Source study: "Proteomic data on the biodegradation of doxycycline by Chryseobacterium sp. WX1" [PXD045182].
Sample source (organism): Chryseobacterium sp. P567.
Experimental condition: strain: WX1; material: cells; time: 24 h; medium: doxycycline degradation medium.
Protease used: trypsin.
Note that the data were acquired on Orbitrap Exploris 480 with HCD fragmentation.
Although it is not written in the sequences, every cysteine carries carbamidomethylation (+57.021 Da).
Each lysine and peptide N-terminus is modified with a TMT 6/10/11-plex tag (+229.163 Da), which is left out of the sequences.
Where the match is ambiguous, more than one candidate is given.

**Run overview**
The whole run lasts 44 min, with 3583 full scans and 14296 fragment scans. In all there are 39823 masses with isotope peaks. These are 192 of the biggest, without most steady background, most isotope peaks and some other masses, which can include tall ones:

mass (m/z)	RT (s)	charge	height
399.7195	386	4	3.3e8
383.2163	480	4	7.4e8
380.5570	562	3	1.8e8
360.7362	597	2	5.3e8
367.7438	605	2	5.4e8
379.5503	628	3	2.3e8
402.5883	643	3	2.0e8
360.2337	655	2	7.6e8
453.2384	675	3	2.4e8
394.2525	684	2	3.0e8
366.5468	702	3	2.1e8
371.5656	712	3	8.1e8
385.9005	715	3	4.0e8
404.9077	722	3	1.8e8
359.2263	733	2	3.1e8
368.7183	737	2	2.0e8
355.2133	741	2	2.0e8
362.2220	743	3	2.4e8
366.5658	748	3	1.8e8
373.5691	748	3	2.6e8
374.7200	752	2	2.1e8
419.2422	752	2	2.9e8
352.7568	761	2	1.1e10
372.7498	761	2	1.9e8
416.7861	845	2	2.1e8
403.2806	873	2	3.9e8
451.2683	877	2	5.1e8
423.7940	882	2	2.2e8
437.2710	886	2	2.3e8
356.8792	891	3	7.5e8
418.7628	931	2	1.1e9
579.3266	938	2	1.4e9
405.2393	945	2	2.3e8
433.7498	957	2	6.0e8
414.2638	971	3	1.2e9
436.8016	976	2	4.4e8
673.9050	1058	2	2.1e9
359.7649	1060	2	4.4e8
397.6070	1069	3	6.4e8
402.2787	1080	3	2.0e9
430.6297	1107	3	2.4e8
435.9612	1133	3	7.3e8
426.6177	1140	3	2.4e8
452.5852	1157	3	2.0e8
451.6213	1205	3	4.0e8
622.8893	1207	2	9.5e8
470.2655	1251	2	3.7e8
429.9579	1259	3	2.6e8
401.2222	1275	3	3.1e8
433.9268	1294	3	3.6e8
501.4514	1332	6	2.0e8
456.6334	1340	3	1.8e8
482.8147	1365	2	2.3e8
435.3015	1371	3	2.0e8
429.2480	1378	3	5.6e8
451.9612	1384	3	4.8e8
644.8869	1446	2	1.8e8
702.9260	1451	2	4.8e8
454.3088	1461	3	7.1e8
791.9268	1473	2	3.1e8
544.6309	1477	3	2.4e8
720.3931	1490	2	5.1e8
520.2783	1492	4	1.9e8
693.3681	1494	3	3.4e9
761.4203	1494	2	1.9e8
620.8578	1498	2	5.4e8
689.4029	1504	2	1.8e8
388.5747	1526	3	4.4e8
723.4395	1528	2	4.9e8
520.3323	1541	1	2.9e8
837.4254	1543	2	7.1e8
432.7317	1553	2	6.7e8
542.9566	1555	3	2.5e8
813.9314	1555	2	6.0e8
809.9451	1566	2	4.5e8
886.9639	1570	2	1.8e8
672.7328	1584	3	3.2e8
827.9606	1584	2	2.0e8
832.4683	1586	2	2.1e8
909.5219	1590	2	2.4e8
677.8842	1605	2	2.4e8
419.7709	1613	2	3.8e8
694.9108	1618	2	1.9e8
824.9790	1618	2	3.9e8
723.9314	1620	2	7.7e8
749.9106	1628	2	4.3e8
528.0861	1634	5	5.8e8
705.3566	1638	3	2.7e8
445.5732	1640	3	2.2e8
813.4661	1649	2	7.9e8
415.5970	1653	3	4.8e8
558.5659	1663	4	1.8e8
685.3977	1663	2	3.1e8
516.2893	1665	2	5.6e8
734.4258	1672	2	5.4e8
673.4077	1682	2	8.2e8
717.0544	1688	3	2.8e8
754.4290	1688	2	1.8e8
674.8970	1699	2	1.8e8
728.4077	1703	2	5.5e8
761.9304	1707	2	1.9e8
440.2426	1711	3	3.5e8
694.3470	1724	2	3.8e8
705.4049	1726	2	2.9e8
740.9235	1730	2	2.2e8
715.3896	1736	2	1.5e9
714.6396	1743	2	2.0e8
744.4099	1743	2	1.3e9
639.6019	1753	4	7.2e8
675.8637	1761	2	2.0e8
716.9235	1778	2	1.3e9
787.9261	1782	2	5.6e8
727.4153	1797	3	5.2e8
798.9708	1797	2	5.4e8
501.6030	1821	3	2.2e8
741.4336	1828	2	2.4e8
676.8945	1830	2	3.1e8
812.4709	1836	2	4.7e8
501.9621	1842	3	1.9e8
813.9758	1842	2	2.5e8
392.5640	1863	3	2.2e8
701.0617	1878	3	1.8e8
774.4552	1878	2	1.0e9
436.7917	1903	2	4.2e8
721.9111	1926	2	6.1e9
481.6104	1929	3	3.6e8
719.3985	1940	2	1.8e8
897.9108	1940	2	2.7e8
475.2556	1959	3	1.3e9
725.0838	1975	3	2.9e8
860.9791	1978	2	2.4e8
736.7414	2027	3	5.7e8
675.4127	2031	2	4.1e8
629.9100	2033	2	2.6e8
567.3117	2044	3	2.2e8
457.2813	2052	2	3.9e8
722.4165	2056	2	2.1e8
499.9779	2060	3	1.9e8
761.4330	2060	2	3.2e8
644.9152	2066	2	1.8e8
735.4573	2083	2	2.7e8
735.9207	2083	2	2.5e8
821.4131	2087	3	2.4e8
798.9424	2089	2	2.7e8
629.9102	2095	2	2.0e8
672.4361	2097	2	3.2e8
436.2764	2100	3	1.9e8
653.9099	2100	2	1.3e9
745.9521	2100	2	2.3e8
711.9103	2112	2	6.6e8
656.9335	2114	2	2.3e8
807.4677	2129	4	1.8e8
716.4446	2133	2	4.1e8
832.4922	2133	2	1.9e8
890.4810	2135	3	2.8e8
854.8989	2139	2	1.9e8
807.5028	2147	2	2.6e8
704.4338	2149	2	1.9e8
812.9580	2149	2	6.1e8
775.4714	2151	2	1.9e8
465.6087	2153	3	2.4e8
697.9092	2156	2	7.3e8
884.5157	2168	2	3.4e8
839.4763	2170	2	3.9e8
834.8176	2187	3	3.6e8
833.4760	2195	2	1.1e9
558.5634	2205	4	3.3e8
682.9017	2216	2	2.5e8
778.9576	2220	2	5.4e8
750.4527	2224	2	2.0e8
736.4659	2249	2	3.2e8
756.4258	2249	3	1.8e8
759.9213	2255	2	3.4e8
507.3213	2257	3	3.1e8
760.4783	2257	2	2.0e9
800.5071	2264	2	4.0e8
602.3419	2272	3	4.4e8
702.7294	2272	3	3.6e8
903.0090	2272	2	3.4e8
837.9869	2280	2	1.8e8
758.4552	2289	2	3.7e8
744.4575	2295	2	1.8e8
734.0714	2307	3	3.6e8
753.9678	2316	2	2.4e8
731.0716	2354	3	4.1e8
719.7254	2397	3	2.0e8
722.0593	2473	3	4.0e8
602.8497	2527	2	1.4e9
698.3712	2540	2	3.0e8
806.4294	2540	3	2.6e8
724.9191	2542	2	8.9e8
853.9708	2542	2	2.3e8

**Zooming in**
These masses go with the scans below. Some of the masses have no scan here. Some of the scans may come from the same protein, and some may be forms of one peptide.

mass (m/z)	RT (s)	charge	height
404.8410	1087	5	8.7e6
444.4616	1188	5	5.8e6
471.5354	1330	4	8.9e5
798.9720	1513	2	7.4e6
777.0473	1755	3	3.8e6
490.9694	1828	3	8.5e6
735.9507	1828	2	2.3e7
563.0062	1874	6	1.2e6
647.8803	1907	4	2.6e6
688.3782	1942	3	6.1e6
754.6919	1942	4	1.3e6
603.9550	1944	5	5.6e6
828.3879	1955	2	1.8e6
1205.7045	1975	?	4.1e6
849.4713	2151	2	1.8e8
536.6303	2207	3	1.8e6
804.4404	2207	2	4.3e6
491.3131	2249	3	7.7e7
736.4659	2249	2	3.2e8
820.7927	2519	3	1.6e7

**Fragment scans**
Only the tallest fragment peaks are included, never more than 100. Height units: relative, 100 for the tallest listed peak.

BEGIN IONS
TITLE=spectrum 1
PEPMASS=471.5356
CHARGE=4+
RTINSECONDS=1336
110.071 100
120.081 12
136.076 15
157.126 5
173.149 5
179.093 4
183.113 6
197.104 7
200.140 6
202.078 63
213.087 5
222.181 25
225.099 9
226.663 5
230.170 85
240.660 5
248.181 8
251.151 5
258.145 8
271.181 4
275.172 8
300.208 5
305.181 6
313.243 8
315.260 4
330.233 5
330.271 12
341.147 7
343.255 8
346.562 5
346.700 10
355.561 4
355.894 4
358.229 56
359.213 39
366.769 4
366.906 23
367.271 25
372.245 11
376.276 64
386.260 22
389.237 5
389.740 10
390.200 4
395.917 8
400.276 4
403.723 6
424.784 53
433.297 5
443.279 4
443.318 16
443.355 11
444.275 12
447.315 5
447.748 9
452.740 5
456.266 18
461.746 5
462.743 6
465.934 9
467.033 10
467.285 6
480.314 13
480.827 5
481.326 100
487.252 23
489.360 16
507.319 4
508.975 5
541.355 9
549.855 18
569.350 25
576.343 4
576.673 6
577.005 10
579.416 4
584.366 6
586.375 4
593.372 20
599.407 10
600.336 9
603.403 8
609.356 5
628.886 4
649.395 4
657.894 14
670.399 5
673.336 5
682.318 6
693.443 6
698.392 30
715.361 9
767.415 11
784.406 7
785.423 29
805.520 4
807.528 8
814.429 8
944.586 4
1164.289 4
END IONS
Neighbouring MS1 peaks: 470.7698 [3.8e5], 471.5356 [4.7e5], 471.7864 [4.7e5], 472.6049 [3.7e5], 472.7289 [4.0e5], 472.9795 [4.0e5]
Ions assigned: {"immonium H": 110.071, "internal-SH-CO": 197.104, "internal-SH": 225.099, "cleaved tag": 230.170, "internal-HI": 251.151, "b1": 359.213, "y5+++": 366.906, "y2++": 367.271, "y1": 376.276, "y6+++": 395.917, "y3++": 424.784, "b6-H2O++": 452.740, "b2": 456.266, "b6++": 461.746, "parent-H2O++++": 467.033, "parent-H2O++++ isotope": 467.285, "y4++": 481.326, "y9+++": 508.975, "a3": 541.355, "y5++": 549.855, "b3": 569.350, "y6-H2O++": 584.366, "internal-IDK": 586.375, "y6++": 593.372, "y7++": 657.894, "a4": 670.399, "b4": 698.392, "b5-H2O": 767.415, "b5": 785.423}
ID: EPLESHIDKK
Est. probability: 99%

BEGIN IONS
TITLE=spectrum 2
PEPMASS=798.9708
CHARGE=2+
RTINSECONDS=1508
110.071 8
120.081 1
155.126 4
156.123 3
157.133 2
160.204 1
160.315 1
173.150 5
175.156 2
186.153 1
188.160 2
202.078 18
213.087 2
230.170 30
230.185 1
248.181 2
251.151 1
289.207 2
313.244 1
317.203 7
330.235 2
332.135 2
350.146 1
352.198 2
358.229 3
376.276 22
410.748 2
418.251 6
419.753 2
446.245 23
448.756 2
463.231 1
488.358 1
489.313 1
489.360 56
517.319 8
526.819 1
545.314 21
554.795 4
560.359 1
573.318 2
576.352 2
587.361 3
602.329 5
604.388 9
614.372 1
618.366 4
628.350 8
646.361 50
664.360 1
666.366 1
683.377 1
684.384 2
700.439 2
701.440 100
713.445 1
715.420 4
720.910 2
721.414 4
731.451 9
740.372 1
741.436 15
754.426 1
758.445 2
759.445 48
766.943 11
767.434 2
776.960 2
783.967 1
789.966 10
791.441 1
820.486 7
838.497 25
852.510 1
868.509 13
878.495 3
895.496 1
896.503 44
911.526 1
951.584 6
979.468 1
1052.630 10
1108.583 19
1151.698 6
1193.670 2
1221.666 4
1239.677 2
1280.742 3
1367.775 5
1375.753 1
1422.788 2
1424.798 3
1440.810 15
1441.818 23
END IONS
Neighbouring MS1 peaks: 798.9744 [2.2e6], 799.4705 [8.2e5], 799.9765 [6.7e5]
Ions assigned: {"immonium H": 110.071, "internal-PD": 213.087, "cleaved tag": 230.170, "internal-IH": 251.151, "a1": 289.207, "b1": 317.203, "internal-HPD": 350.146, "internal-TIH": 352.198, "y1": 376.276, "y5-H2O++": 410.748, "a2": 418.251, "y5++": 419.753, "b2": 446.245, "b6++": 448.756, "internal-IHPD": 463.231, "y2": 489.360, "a3": 517.319, "y7++": 526.819, "b3": 545.314, "b8++": 554.795, "y8++": 576.352, "y3-NH3": 587.361, "b9-H2O++": 602.329, "y3": 604.388, "a4": 618.366, "b4-H2O": 628.350, "b4": 646.361, "y4": 701.440, "a5": 731.451, "b5-H2O": 741.436, "b5": 759.445, "parent-H2O++": 789.966, "y5-H2O": 820.486, "y5": 838.497, "a6": 868.509, "b6-H2O": 878.495, "b6": 896.503, "y6": 951.584, "y7": 1052.630, "b8": 1108.583, "y8": 1151.698, "a9": 1193.670, "b9": 1221.666, "y9": 1280.742}
ID: SEVTIHPDIK
Est. probability: 99%

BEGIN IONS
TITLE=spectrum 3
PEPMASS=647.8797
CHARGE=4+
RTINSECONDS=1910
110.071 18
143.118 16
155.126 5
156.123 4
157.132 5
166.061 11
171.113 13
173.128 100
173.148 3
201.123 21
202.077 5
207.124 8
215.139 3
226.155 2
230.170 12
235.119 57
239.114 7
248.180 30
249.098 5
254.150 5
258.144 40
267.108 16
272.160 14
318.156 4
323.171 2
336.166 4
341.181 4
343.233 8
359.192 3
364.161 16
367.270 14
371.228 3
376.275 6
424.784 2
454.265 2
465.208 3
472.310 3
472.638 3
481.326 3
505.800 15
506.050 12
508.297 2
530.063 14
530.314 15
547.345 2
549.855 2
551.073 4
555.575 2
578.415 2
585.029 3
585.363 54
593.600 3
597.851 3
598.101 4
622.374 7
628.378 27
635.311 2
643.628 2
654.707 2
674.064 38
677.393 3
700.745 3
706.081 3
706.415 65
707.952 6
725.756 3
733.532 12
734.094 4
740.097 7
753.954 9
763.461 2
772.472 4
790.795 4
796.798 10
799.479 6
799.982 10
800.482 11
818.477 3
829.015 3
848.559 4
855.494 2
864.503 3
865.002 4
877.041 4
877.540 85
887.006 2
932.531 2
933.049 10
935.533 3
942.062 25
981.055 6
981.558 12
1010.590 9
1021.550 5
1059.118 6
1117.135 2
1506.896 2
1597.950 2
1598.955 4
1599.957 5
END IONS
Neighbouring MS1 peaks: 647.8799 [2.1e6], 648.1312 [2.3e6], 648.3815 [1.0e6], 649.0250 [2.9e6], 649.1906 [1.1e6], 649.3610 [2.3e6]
Ions assigned: {"immonium H": 110.071, "cleaved tag": 230.170, "y2++": 367.270, "y1": 376.275, "y3++": 424.784, "y4++": 481.326, "y5++": 549.855, "parent-NH3++++": 643.628, "y2": 733.532, "y9-H2O++": 753.954, "y10-H2O++": 818.477, "y3": 848.559, "y11-H2O++": 887.006, "y9-H2O": 1506.896}
ID: SIGLTPHEPLESHIDKK
Est. probability: 40%
Close rivals: another sequence or form (prob. 60%)

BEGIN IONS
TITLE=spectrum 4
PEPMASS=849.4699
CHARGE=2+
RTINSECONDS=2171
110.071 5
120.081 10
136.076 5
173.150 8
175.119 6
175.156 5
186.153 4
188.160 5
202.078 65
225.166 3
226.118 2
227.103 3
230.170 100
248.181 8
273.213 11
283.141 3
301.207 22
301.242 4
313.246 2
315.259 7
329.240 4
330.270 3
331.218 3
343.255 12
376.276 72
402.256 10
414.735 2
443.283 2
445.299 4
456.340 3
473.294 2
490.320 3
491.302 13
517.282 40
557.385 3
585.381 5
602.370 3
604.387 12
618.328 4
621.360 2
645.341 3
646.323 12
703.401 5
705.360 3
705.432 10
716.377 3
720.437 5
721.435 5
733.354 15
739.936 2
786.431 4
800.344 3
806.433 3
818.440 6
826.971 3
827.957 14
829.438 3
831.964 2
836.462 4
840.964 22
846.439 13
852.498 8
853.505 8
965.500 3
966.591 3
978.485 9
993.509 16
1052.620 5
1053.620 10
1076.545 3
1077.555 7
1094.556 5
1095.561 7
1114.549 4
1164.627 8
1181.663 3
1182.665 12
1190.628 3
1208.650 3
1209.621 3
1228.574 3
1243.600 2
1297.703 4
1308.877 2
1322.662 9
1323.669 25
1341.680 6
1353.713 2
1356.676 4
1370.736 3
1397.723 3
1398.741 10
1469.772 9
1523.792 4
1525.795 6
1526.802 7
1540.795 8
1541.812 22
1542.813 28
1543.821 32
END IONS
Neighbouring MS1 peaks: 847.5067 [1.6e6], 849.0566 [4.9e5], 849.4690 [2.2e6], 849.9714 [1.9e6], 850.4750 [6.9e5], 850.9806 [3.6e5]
Ions assigned: {"immonium F": 120.081, "cleaved tag": 230.170, "a1": 273.213, "b1": 301.207, "y1": 376.276, "b2": 402.256, "y2-H2O": 473.294, "y2": 491.302, "b3": 517.282, "y3": 604.387, "a4": 618.328, "b4": 646.323, "a5": 705.360, "y4": 705.432, "b5": 733.354, "a6": 818.440, "parent-NH3++": 840.964, "b6": 846.439, "y5": 852.498, "y5 isotope": 853.505, "b7": 993.509, "y7": 1052.620, "b8-H2O": 1076.545, "b8": 1094.556, "y8-NH3": 1164.627, "y8": 1181.663, "b10": 1322.662, "y10": 1397.723}
ID: ATDESLFTLDK
Est. probability: 99%

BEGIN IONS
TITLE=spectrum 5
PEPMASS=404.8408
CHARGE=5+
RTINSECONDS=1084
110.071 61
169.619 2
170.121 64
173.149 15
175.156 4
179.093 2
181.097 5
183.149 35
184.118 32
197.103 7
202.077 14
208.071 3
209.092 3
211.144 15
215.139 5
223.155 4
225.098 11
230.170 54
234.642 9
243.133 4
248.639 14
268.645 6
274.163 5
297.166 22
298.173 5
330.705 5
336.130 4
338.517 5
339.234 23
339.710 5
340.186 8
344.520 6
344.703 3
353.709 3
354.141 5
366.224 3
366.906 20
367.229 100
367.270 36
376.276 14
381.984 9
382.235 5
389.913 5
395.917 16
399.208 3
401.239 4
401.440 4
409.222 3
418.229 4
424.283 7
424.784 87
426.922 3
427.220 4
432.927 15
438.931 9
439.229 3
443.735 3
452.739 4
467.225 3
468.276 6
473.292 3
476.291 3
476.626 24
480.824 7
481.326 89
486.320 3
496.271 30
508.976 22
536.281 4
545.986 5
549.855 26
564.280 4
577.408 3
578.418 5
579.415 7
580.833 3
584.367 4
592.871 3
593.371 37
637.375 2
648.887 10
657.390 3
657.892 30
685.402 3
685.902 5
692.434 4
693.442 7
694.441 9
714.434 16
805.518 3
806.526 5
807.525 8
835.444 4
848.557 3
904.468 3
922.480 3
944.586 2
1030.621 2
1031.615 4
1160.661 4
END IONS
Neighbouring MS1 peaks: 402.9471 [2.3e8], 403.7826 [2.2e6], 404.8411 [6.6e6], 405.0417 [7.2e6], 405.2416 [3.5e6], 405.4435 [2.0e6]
Relative to scan 1, the neutral mass is about 137.05 Da heavier. The peaks in common include that scan's y3++, y4++, y5++, y5+++, y6++, y6+++, y7++ and y9+++. Moved by the same mass: that scan's b1 to 496.271 (b2 here), b4 to 835.444 (b5 here), b5 to 922.480 (b6 here).
Ions assigned: {"immonium H": 110.071, "internal-PL-CO": 183.149, "b1++": 184.118, "internal-SH-CO": 197.103, "internal-PL": 211.144, "internal-LE-CO": 215.139, "internal-SH": 225.098, "cleaved tag": 230.170, "internal-LE": 243.133, "b2++": 248.639, "b3++": 297.166, "internal-ESH-H2O": 336.130, "a1": 339.234, "internal-EPL": 340.186, "b4-H2O++": 344.703, "b4++": 353.709, "internal-ESH": 354.141, "y5+++": 366.906, "b1": 367.229, "y2++": 367.270, "y1": 376.276, "y6+++": 395.917, "parent-H2O^5": 401.239, "parent-NH3^5": 401.440, "b5-H2O++": 409.222, "b5++": 418.229, "y3++": 424.784, "internal-PLES": 427.220, "y7+++": 438.931, "b6-H2O++": 452.739, "internal-LESH": 467.225, "a2": 468.276, "internal-DK": 473.292, "y8+++": 476.626, "y4++": 481.326, "b2": 496.271, "y9+++": 508.976, "y5++": 549.855, "internal-PLESH": 564.280, "y6-H2O++": 584.367, "y6++": 593.371, "y7-H2O++": 648.887, "y7++": 657.892, "y8++": 714.434, "b5": 835.444, "y3": 848.557, "b6-H2O": 904.468, "b6": 922.480}
ID: HEPLESHIDKK
Est. probability: 99%

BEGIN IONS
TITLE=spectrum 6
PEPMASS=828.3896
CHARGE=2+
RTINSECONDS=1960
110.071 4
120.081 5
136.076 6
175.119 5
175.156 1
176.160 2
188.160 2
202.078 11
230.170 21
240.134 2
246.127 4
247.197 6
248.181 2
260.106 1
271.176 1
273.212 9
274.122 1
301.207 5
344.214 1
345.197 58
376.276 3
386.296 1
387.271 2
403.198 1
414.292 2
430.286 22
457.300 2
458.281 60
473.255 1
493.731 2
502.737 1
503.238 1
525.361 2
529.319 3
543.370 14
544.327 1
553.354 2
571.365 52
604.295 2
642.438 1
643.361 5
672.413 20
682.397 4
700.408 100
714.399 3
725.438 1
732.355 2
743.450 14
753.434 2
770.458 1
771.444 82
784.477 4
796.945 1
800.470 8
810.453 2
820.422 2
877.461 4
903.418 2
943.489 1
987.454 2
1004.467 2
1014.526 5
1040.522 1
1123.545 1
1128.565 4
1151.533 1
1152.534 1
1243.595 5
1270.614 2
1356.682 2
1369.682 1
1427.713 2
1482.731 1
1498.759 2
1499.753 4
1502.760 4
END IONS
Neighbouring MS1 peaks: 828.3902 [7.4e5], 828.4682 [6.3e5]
Ions assigned: {"immonium F": 120.081, "cleaved tag": 230.170, "b1": 344.214, "b2": 473.255, "b3": 604.295, "b4": 732.355, "b6": 903.418, "b7": 1004.467, "a8": 1123.545, "b8": 1151.533, "b8 isotope": 1152.534}
ID: NEMQGNTFVCLN
Est. probability: 75%
Close rivals: another sequence or form (prob. 25%)

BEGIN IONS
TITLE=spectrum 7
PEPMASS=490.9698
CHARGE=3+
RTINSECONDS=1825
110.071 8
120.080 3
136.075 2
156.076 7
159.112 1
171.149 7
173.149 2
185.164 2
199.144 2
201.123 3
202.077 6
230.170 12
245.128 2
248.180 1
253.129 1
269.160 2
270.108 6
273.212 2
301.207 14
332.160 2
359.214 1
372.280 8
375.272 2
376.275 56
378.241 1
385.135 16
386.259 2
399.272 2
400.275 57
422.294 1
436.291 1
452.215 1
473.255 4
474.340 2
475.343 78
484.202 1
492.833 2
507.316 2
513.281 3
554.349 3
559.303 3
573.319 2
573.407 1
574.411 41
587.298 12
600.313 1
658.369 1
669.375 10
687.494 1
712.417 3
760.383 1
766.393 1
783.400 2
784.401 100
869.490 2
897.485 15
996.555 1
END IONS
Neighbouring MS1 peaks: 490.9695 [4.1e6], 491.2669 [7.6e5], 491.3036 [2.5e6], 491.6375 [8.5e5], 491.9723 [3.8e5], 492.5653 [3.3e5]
Ions assigned: {"internal-VV-CO": 171.149, "internal-VV": 199.144, "cleaved tag": 230.170, "internal-PGD": 270.108, "a1": 273.212, "b1": 301.207, "a2": 372.280, "y1": 376.275, "internal-PGDD": 385.135, "b2": 400.275, "y2": 475.343, "b4": 554.349, "y3": 574.411, "b5": 669.375, "y4": 687.494, "b6-H2O": 766.393, "b6": 784.401, "a7": 869.490, "b7": 897.485, "b8": 996.555}
ID: AVPGDDIVVK
Est. probability: 99%

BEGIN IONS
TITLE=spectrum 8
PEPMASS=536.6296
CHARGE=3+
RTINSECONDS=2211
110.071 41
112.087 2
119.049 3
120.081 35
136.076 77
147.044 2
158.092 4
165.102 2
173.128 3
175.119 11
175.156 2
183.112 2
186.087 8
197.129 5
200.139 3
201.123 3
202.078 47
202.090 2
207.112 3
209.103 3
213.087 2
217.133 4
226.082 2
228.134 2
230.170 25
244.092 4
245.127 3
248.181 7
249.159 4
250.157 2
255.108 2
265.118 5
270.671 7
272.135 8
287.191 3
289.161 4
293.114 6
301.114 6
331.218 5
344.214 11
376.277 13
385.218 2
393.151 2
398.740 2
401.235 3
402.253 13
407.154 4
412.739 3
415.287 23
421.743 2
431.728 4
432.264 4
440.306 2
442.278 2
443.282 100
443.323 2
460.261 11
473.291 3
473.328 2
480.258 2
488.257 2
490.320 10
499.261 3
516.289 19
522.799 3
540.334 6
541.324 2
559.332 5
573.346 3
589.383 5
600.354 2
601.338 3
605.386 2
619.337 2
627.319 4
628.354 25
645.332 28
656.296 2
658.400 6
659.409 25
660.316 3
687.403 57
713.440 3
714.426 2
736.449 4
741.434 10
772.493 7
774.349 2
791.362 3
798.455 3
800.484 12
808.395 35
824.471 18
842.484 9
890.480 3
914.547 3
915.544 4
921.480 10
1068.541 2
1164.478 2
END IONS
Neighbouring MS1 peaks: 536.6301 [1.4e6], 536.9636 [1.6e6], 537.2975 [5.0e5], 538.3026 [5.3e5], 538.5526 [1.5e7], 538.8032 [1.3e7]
Ions assigned: {"immonium R-NH3": 112.087, "immonium F": 120.081, "immonium Y": 136.076, "y1-NH3": 158.092, "y1": 175.119, "internal-VP": 197.129, "internal-NL-CO": 200.139, "internal-PF-CO": 217.133, "internal-EN-H2O": 226.082, "internal-NL": 228.134, "cleaved tag": 230.170, "internal-EN": 244.092, "internal-PF": 245.127, "internal-YE-CO": 265.118, "y2-NH3": 272.135, "b1": 287.191, "y2": 289.161, "internal-YE": 293.114, "b2": 344.214, "y3-NH3": 385.218, "internal-YEN": 407.154, "a3": 415.287, "b3": 443.282, "y4-NH3": 499.261, "y4": 516.289, "b4": 540.334, "y5-H2O": 627.319, "y5": 645.332, "a5": 659.409, "b5": 687.403, "a6": 772.493, "y6-NH3": 791.362, "b6": 800.484, "y6": 808.395, "y7": 921.480, "y8": 1068.541}
ID: GGVPFLYENLNR
Est. probability: 99%

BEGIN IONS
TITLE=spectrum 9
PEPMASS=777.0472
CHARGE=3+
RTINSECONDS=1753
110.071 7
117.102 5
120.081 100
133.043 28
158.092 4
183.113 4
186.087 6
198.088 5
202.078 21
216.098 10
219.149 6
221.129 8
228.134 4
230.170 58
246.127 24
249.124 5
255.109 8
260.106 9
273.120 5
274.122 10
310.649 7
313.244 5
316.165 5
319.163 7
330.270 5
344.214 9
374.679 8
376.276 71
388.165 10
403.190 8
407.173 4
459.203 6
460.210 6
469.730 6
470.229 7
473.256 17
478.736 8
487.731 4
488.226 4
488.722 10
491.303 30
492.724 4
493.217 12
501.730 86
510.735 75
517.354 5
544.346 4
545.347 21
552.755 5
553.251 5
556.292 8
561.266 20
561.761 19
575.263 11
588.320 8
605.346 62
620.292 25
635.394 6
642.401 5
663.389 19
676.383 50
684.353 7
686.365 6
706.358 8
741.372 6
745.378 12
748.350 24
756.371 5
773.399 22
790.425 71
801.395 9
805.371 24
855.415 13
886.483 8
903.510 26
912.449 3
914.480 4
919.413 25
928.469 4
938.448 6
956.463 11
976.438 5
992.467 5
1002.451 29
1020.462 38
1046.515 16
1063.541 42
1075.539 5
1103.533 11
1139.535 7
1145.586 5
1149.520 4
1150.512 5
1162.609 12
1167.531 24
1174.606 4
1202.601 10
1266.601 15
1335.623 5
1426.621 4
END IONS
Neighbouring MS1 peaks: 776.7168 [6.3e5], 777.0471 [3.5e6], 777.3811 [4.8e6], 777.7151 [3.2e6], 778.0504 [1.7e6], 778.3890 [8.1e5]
Ions assigned: {"immonium F": 120.081, "immonium C(cam)": 133.043, "internal-QG-CO": 158.092, "internal-QG": 186.087, "internal-NT-H2O": 198.088, "internal-NT": 216.098, "internal-TF-CO": 221.129, "internal-LN": 228.134, "cleaved tag": 230.170, "internal-CL-CO": 246.127, "internal-TF": 249.124, "internal-GNT-H2O": 255.109, "internal-VC": 260.106, "internal-GNT": 273.120, "internal-CL": 274.122, "b1": 344.214, "y1": 376.276, "internal-CLN": 388.165, "internal-FVC": 407.173, "internal-CLNA": 459.203, "b2": 473.256, "y2": 491.303, "b3-CH4SO": 556.292, "y3-NH3": 588.320, "y3": 605.346, "b3": 620.292, "y4": 676.383, "b4-CH4SO": 684.353, "b5-CH4SO": 741.372, "b4": 748.350, "y5-NH3": 773.399, "y5": 790.425, "b5": 805.371, "b6-CH4SO": 855.415, "y6-NH3": 886.483, "y6": 903.510, "b6": 919.413, "b7-CH4SO": 956.463, "a7": 992.467, "b7-H2O": 1002.451, "b7": 1020.462, "y7-NH3": 1046.515, "y7": 1063.541, "b8-CH4SO": 1103.533, "a8": 1139.535, "y8-NH3": 1145.586, "b8-H2O": 1149.520, "b8-NH3": 1150.512, "y8": 1162.609, "b8": 1167.531, "b9-CH4SO": 1202.601, "b9": 1266.601, "b10": 1426.621}
ID: NEM[+15.9949]QGNTFVCLNANDK
Est. probability: 99%

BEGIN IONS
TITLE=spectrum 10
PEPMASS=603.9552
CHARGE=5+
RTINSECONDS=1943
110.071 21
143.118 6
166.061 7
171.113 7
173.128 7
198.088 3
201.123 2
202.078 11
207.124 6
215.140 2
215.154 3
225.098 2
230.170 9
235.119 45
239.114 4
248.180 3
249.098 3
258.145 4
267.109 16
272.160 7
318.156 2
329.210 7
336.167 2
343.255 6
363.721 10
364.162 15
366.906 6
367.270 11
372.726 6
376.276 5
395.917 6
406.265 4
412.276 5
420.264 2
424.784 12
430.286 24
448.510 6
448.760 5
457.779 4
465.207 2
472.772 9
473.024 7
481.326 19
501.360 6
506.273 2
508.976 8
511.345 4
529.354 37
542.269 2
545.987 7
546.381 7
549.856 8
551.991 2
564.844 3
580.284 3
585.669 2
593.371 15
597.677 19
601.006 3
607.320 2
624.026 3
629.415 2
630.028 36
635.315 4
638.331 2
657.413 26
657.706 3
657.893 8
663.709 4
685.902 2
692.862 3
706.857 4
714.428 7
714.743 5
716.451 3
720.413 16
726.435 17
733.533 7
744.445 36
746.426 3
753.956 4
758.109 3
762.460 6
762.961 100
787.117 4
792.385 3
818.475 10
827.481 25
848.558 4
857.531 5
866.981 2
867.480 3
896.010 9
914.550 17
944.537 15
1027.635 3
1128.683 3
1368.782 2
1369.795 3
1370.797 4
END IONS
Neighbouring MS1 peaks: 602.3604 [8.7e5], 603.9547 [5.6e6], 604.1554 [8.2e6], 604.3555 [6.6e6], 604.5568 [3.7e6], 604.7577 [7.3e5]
Compared with scan 5, this peptide measures about 995.57 Da heavier. Shared peaks include scan 5's y4++, y5++, y5+++, y6++, y6+++, y7++, y8++ and y9+++. Moved by the same mass, divided by the ion's charge: that scan's b2++ to 746.426 (b12++ here).
Ions assigned: {"immonium H": 110.071, "internal-IG-CO": 143.118, "internal-IG": 171.113, "internal-SI-CO": 173.128, "internal-SI": 201.123, "internal-PH-CO": 207.124, "internal-LT": 215.140, "internal-SH": 225.098, "cleaved tag": 230.170, "internal-PH": 235.119, "internal-HE-CO": 239.114, "internal-HE-H2O": 249.098, "internal-SIG": 258.145, "internal-HE": 267.109, "internal-GLT": 272.160, "internal-TPH-H2O": 318.156, "internal-TPH": 336.167, "b1": 343.255, "internal-PHE": 364.162, "y5+++": 366.906, "y2++": 367.270, "y1": 376.276, "y6+++": 395.917, "b2-H2O": 412.276, "y3++": 424.784, "b2": 430.286, "internal-TPHE": 465.207, "y4++": 481.326, "a3": 501.360, "y9+++": 508.976, "b3-H2O": 511.345, "b3": 529.354, "y5++": 549.856, "y10+++": 551.991, "y6++": 593.371, "y11+++": 597.677, "a4": 629.415, "y12+++": 630.028, "b4": 657.413, "y7++": 657.893, "y13+++": 663.709, "y8++": 714.428, "a5": 716.451, "y15+++": 720.413, "b5-H2O": 726.435, "y2": 733.533, "b5": 744.445, "b12++": 746.426, "y9-H2O++": 753.956, "y16+++": 758.109, "y9++": 762.961, "y17+++": 787.117, "y10-H2O++": 818.475, "y10++": 827.481, "y3": 848.558, "b6": 857.531, "y11++": 896.010, "b7": 914.550, "y12++": 944.537, "b8": 1027.635, "b9": 1128.683}
ID: ISVQSIGLTPHEPLESHIDKK
Est. probability: 99%

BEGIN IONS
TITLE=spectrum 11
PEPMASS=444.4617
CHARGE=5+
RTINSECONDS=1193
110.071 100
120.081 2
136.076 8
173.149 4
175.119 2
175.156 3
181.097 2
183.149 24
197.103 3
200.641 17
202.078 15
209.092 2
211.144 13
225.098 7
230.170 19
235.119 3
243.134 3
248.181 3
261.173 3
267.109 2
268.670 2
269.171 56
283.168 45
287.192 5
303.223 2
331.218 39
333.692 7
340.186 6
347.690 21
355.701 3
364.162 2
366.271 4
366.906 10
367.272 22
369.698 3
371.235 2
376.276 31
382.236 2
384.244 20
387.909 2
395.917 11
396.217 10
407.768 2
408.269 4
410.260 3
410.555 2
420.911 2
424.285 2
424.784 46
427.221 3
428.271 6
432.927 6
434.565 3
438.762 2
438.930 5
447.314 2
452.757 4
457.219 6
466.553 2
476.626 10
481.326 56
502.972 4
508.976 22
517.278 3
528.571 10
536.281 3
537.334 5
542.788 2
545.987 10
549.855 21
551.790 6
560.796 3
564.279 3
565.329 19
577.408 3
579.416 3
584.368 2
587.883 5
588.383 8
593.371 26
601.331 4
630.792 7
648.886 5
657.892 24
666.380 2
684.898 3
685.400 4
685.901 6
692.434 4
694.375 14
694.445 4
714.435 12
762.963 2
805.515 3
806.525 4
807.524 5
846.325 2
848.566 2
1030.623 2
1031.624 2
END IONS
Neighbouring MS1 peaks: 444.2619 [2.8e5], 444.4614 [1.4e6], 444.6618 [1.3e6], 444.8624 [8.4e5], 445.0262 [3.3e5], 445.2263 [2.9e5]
Against scan 5, this peptide measures about 198.10 Da heavier. Recurring here: scan 5's y5+++, y6++, y6+++, y7++, y7+++, y8++, y8+++ and y9+++. Moved by the same mass, divided by the ion's charge: that scan's b1 to 565.329 (b3 here), b1++ to 283.168 (b3++ here), b2 to 694.375 (b4 here), b2++ to 347.690 (b4++ here), b3++ to 396.217 (b5++ here).
Ions assigned: {"immonium H": 110.071, "internal-PL-CO": 183.149, "internal-SH-CO": 197.103, "internal-PL": 211.144, "internal-SH": 225.098, "cleaved tag": 230.170, "internal-PH": 235.119, "internal-LE": 243.134, "internal-HE": 267.109, "b3++": 283.168, "a1": 303.223, "b1": 331.218, "internal-EPL": 340.186, "b4++": 347.690, "internal-PHE": 364.162, "y5+++": 366.906, "y2++": 367.272, "y1": 376.276, "y6+++": 395.917, "b5++": 396.217, "b2-H2O": 410.260, "y3++": 424.784, "internal-PLES": 427.221, "b2": 428.271, "y7+++": 438.930, "b6++": 452.757, "y8+++": 476.626, "y4++": 481.326, "y9+++": 508.976, "b7++": 517.278, "a3": 537.334, "y5++": 549.855, "b8-H2O++": 551.790, "b8++": 560.796, "internal-PLESH": 564.279, "b3": 565.329, "y6-H2O++": 584.368, "y6++": 593.371, "y7-H2O++": 648.886, "y7++": 657.892, "a4": 666.380, "b4": 694.375, "y8++": 714.435, "y9++": 762.963, "y3": 848.566}
ID: TPHEPLESHIDKK
Est. probability: 99%

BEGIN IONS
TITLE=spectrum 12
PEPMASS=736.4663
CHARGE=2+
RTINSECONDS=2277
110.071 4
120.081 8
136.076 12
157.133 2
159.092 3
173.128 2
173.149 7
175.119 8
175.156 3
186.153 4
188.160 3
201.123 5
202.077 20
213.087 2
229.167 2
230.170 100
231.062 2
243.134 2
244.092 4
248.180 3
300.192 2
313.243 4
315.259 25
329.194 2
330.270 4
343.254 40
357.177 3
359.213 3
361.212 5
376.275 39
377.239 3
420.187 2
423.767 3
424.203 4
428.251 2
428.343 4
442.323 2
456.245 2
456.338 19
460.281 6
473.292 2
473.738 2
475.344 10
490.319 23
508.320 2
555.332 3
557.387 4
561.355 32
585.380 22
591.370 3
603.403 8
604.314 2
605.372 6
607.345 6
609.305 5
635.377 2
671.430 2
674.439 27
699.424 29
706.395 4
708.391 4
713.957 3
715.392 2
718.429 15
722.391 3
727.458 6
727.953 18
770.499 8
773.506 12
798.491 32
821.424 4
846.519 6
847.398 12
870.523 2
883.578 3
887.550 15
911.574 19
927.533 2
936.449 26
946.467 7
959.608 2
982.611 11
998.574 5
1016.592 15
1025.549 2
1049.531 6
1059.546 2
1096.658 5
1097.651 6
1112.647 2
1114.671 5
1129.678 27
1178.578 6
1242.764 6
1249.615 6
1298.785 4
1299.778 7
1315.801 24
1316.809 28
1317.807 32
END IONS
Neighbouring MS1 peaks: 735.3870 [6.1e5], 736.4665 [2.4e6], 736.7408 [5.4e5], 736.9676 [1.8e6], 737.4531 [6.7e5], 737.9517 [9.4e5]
Ions assigned: {"cleaved tag": 230.170, "internal-LE": 243.134, "internal-EN": 244.092, "a1": 315.259, "b1": 343.254, "internal-LEN": 357.177, "y1": 376.275, "a2": 428.343, "internal-LENV": 456.245, "b2": 456.338, "y2-NH3": 473.292, "y2": 490.319, "a3": 557.387, "y3": 561.355, "b3": 585.380, "a4": 671.430, "y4": 674.439, "b4": 699.424, "parent-H2O++": 727.458, "parent-NH3++": 727.953, "a5": 770.499, "y5": 773.506, "b5": 798.491, "y6-NH3": 870.523, "a6": 883.578, "y6": 887.550, "b6": 911.574, "b7": 982.611, "y7-H2O": 998.574, "y7": 1016.592, "b8": 1096.658, "b8 isotope": 1097.651, "y8-NH3": 1112.647, "y8": 1129.678}
ID: ILENVIANK
Est. probability: 99%

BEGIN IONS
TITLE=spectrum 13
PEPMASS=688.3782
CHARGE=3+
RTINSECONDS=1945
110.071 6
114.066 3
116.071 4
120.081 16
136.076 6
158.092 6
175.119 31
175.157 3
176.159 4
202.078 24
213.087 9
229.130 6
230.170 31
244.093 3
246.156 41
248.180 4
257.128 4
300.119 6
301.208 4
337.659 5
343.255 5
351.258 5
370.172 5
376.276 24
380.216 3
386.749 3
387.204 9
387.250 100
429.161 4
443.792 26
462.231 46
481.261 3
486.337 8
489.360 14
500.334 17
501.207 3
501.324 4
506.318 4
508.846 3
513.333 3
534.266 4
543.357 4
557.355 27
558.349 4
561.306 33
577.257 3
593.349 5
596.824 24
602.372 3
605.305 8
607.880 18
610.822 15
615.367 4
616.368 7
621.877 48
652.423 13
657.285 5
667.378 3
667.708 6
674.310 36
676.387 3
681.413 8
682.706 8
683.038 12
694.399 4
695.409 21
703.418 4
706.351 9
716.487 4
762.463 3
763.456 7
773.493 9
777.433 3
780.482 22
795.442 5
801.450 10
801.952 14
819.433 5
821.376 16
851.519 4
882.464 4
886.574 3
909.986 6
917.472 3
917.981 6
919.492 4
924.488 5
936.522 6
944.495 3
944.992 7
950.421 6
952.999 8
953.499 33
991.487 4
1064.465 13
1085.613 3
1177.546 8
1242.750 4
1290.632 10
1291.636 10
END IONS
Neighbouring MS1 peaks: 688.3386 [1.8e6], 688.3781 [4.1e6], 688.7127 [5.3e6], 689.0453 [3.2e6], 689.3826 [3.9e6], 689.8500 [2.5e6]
Ions assigned: {"immonium F": 120.081, "y1-NH3": 158.092, "y1": 175.119, "internal-PD": 213.087, "y2-NH3": 229.130, "cleaved tag": 230.170, "internal-NE": 244.093, "y2": 246.156, "internal-PDS": 300.119, "b1": 301.208, "y6++": 337.659, "b3++": 387.250, "internal-PDSE": 429.161, "b4++": 443.792, "y4": 462.231, "b5++": 500.334, "b6++": 557.355, "y5": 577.257, "b7++": 621.877, "y6-NH3": 657.285, "y6": 674.310, "parent-NH3+++": 682.706, "parent-NH3+++ isotope": 683.038, "b8++": 695.409, "b3": 773.493, "b10++": 801.450, "b10++ isotope": 801.952, "y7": 821.376, "b4": 886.574, "y8": 950.421, "y9": 1064.465, "y10": 1177.546, "b7": 1242.750, "y11": 1290.632, "y11 isotope": 1291.636}
ID: AKDILNEFPDSEAR
Est. probability: 99%

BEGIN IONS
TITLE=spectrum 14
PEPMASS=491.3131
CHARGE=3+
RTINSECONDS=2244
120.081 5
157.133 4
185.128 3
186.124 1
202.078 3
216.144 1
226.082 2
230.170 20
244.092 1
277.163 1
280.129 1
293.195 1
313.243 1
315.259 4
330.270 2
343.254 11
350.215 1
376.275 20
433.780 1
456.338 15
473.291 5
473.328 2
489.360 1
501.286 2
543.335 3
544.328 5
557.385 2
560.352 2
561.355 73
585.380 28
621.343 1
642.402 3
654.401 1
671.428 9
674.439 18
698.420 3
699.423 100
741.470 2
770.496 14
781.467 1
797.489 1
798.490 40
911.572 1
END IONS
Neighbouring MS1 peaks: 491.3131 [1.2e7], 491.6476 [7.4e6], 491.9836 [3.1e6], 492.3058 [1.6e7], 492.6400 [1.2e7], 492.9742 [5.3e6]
The same neutral mass as scan 12, in a different charge state. Shared peaks include that scan's b2, b3, b4, b5, b6, y1, y3 and y4.
Ions assigned: {"internal-IA-CO": 157.133, "internal-IA": 185.128, "internal-EN-H2O": 226.082, "cleaved tag": 230.170, "internal-EN": 244.092, "a1": 315.259, "b1": 343.254, "y1": 376.275, "b2": 456.338, "y2-NH3": 473.291, "y3-NH3": 544.328, "a3": 557.385, "y3": 561.355, "b3": 585.380, "a4": 671.428, "y4": 674.439, "b4": 699.423, "a5": 770.496, "b5-NH3": 781.467, "b5": 798.490, "b6": 911.572}
ID: ILENVIANK
Est. probability: 99%

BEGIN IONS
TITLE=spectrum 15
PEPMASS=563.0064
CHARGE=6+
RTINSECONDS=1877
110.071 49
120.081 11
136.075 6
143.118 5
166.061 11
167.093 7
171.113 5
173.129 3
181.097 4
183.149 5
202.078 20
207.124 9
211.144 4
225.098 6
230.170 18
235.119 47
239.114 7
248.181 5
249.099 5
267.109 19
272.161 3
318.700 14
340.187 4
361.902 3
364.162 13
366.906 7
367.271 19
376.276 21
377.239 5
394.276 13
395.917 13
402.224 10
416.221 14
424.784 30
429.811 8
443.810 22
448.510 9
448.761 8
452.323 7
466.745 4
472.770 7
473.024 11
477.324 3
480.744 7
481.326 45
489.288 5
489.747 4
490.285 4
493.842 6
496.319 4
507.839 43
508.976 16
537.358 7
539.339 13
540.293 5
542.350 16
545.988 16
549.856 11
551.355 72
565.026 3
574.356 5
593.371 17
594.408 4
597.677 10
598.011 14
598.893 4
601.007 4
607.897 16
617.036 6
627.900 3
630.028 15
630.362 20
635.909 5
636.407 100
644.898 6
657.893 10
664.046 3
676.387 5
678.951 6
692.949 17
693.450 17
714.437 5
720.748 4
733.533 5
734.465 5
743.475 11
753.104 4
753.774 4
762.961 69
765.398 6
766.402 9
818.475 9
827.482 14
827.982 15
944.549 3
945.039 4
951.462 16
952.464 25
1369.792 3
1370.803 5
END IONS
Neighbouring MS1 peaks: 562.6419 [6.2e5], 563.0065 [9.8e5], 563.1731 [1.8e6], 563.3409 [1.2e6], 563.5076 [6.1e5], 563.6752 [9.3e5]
Compared with scan 10, the neutral mass is about 357.26 Da heavier. Recurring here: that scan's y6+++, y7++, y8++, y9++, y9+++, y10++, y11+++ and y12+++.
Ions assigned: {"immonium H": 110.071, "internal-IG-CO": 143.118, "internal-IG": 171.113, "internal-PL-CO": 183.149, "internal-PH-CO": 207.124, "internal-PL": 211.144, "internal-SH": 225.098, "cleaved tag": 230.170, "internal-PH": 235.119, "internal-HE-CO": 239.114, "internal-HE-H2O": 249.099, "internal-HE": 267.109, "internal-GLT": 272.161, "internal-EPL": 340.187, "internal-PHE": 364.162, "y5+++": 366.906, "y2++": 367.271, "y1": 376.276, "b3++": 394.276, "y6+++": 395.917, "y3++": 424.784, "b4++": 443.810, "y4++": 481.326, "b5++": 507.839, "y9+++": 508.976, "b6-H2O++": 542.350, "y5++": 549.856, "b6++": 551.355, "y6++": 593.371, "y11+++": 597.677, "y11+++ isotope": 598.011, "b7-H2O++": 598.893, "b7++": 607.897, "b13+++": 617.036, "b8-NH3++": 627.900, "y12+++": 630.028, "y12+++ isotope": 630.362, "b8++": 636.407, "y7++": 657.893, "b9++": 692.949, "b9++ isotope": 693.450, "y8++": 714.437, "y2": 733.533, "b10-H2O++": 734.465, "b10++": 743.475, "y9++": 762.961, "y10-H2O++": 818.475, "y10++": 827.482, "y10++ isotope": 827.982}
ID: KISVQSIGLTPHEPLESHIDKK
Est. probability: 98%

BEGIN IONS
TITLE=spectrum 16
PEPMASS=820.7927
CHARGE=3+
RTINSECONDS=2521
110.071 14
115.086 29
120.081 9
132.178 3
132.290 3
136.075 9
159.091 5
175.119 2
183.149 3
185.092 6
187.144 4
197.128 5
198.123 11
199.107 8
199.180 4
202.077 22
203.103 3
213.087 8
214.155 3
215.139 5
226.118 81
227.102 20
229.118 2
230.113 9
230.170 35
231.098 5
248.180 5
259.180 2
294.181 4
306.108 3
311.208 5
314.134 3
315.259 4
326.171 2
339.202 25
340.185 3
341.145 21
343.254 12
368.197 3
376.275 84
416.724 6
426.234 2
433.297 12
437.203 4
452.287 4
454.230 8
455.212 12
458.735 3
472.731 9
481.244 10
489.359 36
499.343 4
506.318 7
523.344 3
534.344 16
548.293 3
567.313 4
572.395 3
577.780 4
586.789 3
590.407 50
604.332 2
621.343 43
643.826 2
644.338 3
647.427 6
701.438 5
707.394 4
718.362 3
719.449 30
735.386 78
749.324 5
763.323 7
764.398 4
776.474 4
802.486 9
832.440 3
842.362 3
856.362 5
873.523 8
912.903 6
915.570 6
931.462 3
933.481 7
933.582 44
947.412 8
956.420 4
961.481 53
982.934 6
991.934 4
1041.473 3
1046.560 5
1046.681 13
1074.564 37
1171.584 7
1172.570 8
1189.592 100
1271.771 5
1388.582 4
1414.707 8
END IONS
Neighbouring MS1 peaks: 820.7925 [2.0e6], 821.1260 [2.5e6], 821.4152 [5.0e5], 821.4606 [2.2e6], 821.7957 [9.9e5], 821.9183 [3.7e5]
Ions assigned: {"immonium Y": 136.075, "internal-DP-CO": 185.092, "internal-IT-CO": 187.144, "internal-IT-H2O": 197.128, "internal-PQ-CO": 198.123, "internal-PE-CO": 199.107, "internal-TE-CO": 203.103, "internal-DP": 213.087, "internal-IT": 215.139, "internal-PQ": 226.118, "internal-PE": 227.102, "internal-ID": 229.118, "cleaved tag": 230.170, "internal-TE": 231.098, "a1": 315.259, "internal-IDP": 326.171, "internal-PQI": 339.202, "internal-PEI": 340.185, "internal-NPE": 341.145, "b1": 343.254, "y1": 376.275, "internal-PQII": 452.287, "internal-NPEI": 454.230, "internal-PEID": 455.212, "y2": 489.359, "b2": 506.318, "y3-H2O": 572.395, "y3": 590.407, "b3": 621.343, "y4-H2O": 701.438, "a4": 707.394, "b4-NH3": 718.362, "y4": 719.449, "b4": 735.386, "y5-H2O": 802.486, "b5": 832.440, "y6-H2O": 915.570, "a6": 933.481, "y6": 933.582, "b6": 961.481, "b7": 1074.564, "b8-H2O": 1171.584, "b8-NH3": 1172.570, "b8": 1189.592, "y9": 1271.771, "b10": 1414.707}
ID: LYDNPEIDPQIITETIK
Est. probability: 99%

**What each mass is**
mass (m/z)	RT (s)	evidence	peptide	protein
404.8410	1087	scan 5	HEPLESHIDKK	Ribosome-associated translation inhibitor RaiA (A0A411DI38)
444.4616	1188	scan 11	TPHEPLESHIDKK	Ribosome-associated translation inhibitor RaiA (A0A411DI38)
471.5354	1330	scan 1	EPLESHIDKK	Ribosome-associated translation inhibitor RaiA (A0A411DI38)
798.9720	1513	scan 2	SEVTIHPDIK	Long-chain fatty acid--CoA ligase (A0A411DMK1)
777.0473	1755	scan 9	NEM[+15.9949]QGNTFVCLNANDK	Long-chain fatty acid--CoA ligase (A0A411DMK1)
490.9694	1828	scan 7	AVPGDDIVVK	Ribosome-associated translation inhibitor RaiA (A0A411DI38)
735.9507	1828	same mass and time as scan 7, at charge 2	AVPGDDIVVK	Ribosome-associated translation inhibitor RaiA (A0A411DI38)
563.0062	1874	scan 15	KISVQSIGLTPHEPLESHIDKK	Ribosome-associated translation inhibitor RaiA (A0A411DI38)
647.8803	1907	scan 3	SIGLTPHEPLESHIDKK (only a guess)	Ribosome-associated translation inhibitor RaiA (A0A411DI38), if the peptide is right
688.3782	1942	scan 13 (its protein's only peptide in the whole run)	AKDILNEFPDSEAR	a variant or close relative of Polyprenyl synthetase family protein (A0A411DMC8) (rests on one peptide)
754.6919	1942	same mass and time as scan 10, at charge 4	ISVQSIGLTPHEPLESHIDKK	Ribosome-associated translation inhibitor RaiA (A0A411DI38)
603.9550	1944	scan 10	ISVQSIGLTPHEPLESHIDKK	Ribosome-associated translation inhibitor RaiA (A0A411DI38)
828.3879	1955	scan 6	NEMQGNTFVCLN (uncertain)	Long-chain fatty acid--CoA ligase (A0A411DMK1), if the peptide is right
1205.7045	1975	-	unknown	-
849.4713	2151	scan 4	ATDESLFTLDK	Ferritin (A0A1Z3W1B4)
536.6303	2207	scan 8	GGVPFLYENLNR	Long-chain fatty acid--CoA ligase (A0A411DMK1)
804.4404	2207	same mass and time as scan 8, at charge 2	GGVPFLYENLNR	Long-chain fatty acid--CoA ligase (A0A411DMK1)
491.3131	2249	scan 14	ILENVIANK	Long-chain fatty acid--CoA ligase (A0A411DMK1)
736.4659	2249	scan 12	ILENVIANK	Long-chain fatty acid--CoA ligase (A0A411DMK1)
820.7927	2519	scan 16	LYDNPEIDPQIITETIK	Long-chain fatty acid--CoA ligase (A0A411DMK1)

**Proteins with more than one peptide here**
- Scans 1, 5, 7, 10, 11 and 15: 6 peptides of Ribosome-associated translation inhibitor RaiA (EU348_02205, A0A411DI38, Chryseobacterium indologenes). These scans cover residues 2-23 and 59-68 of its 96 residues. Scan 3 may belong here too.
- Scans 2, 8, 9, 12, 14 and 16: 5 peptides of Long-chain fatty acid--CoA ligase (EU348_10520, A0A411DMK1, Chryseobacterium indologenes). These scans cover residues 3-11, 121-130, 221-232, 387-402 and 407-423 of its 462 residues. Scan 6 may belong here too.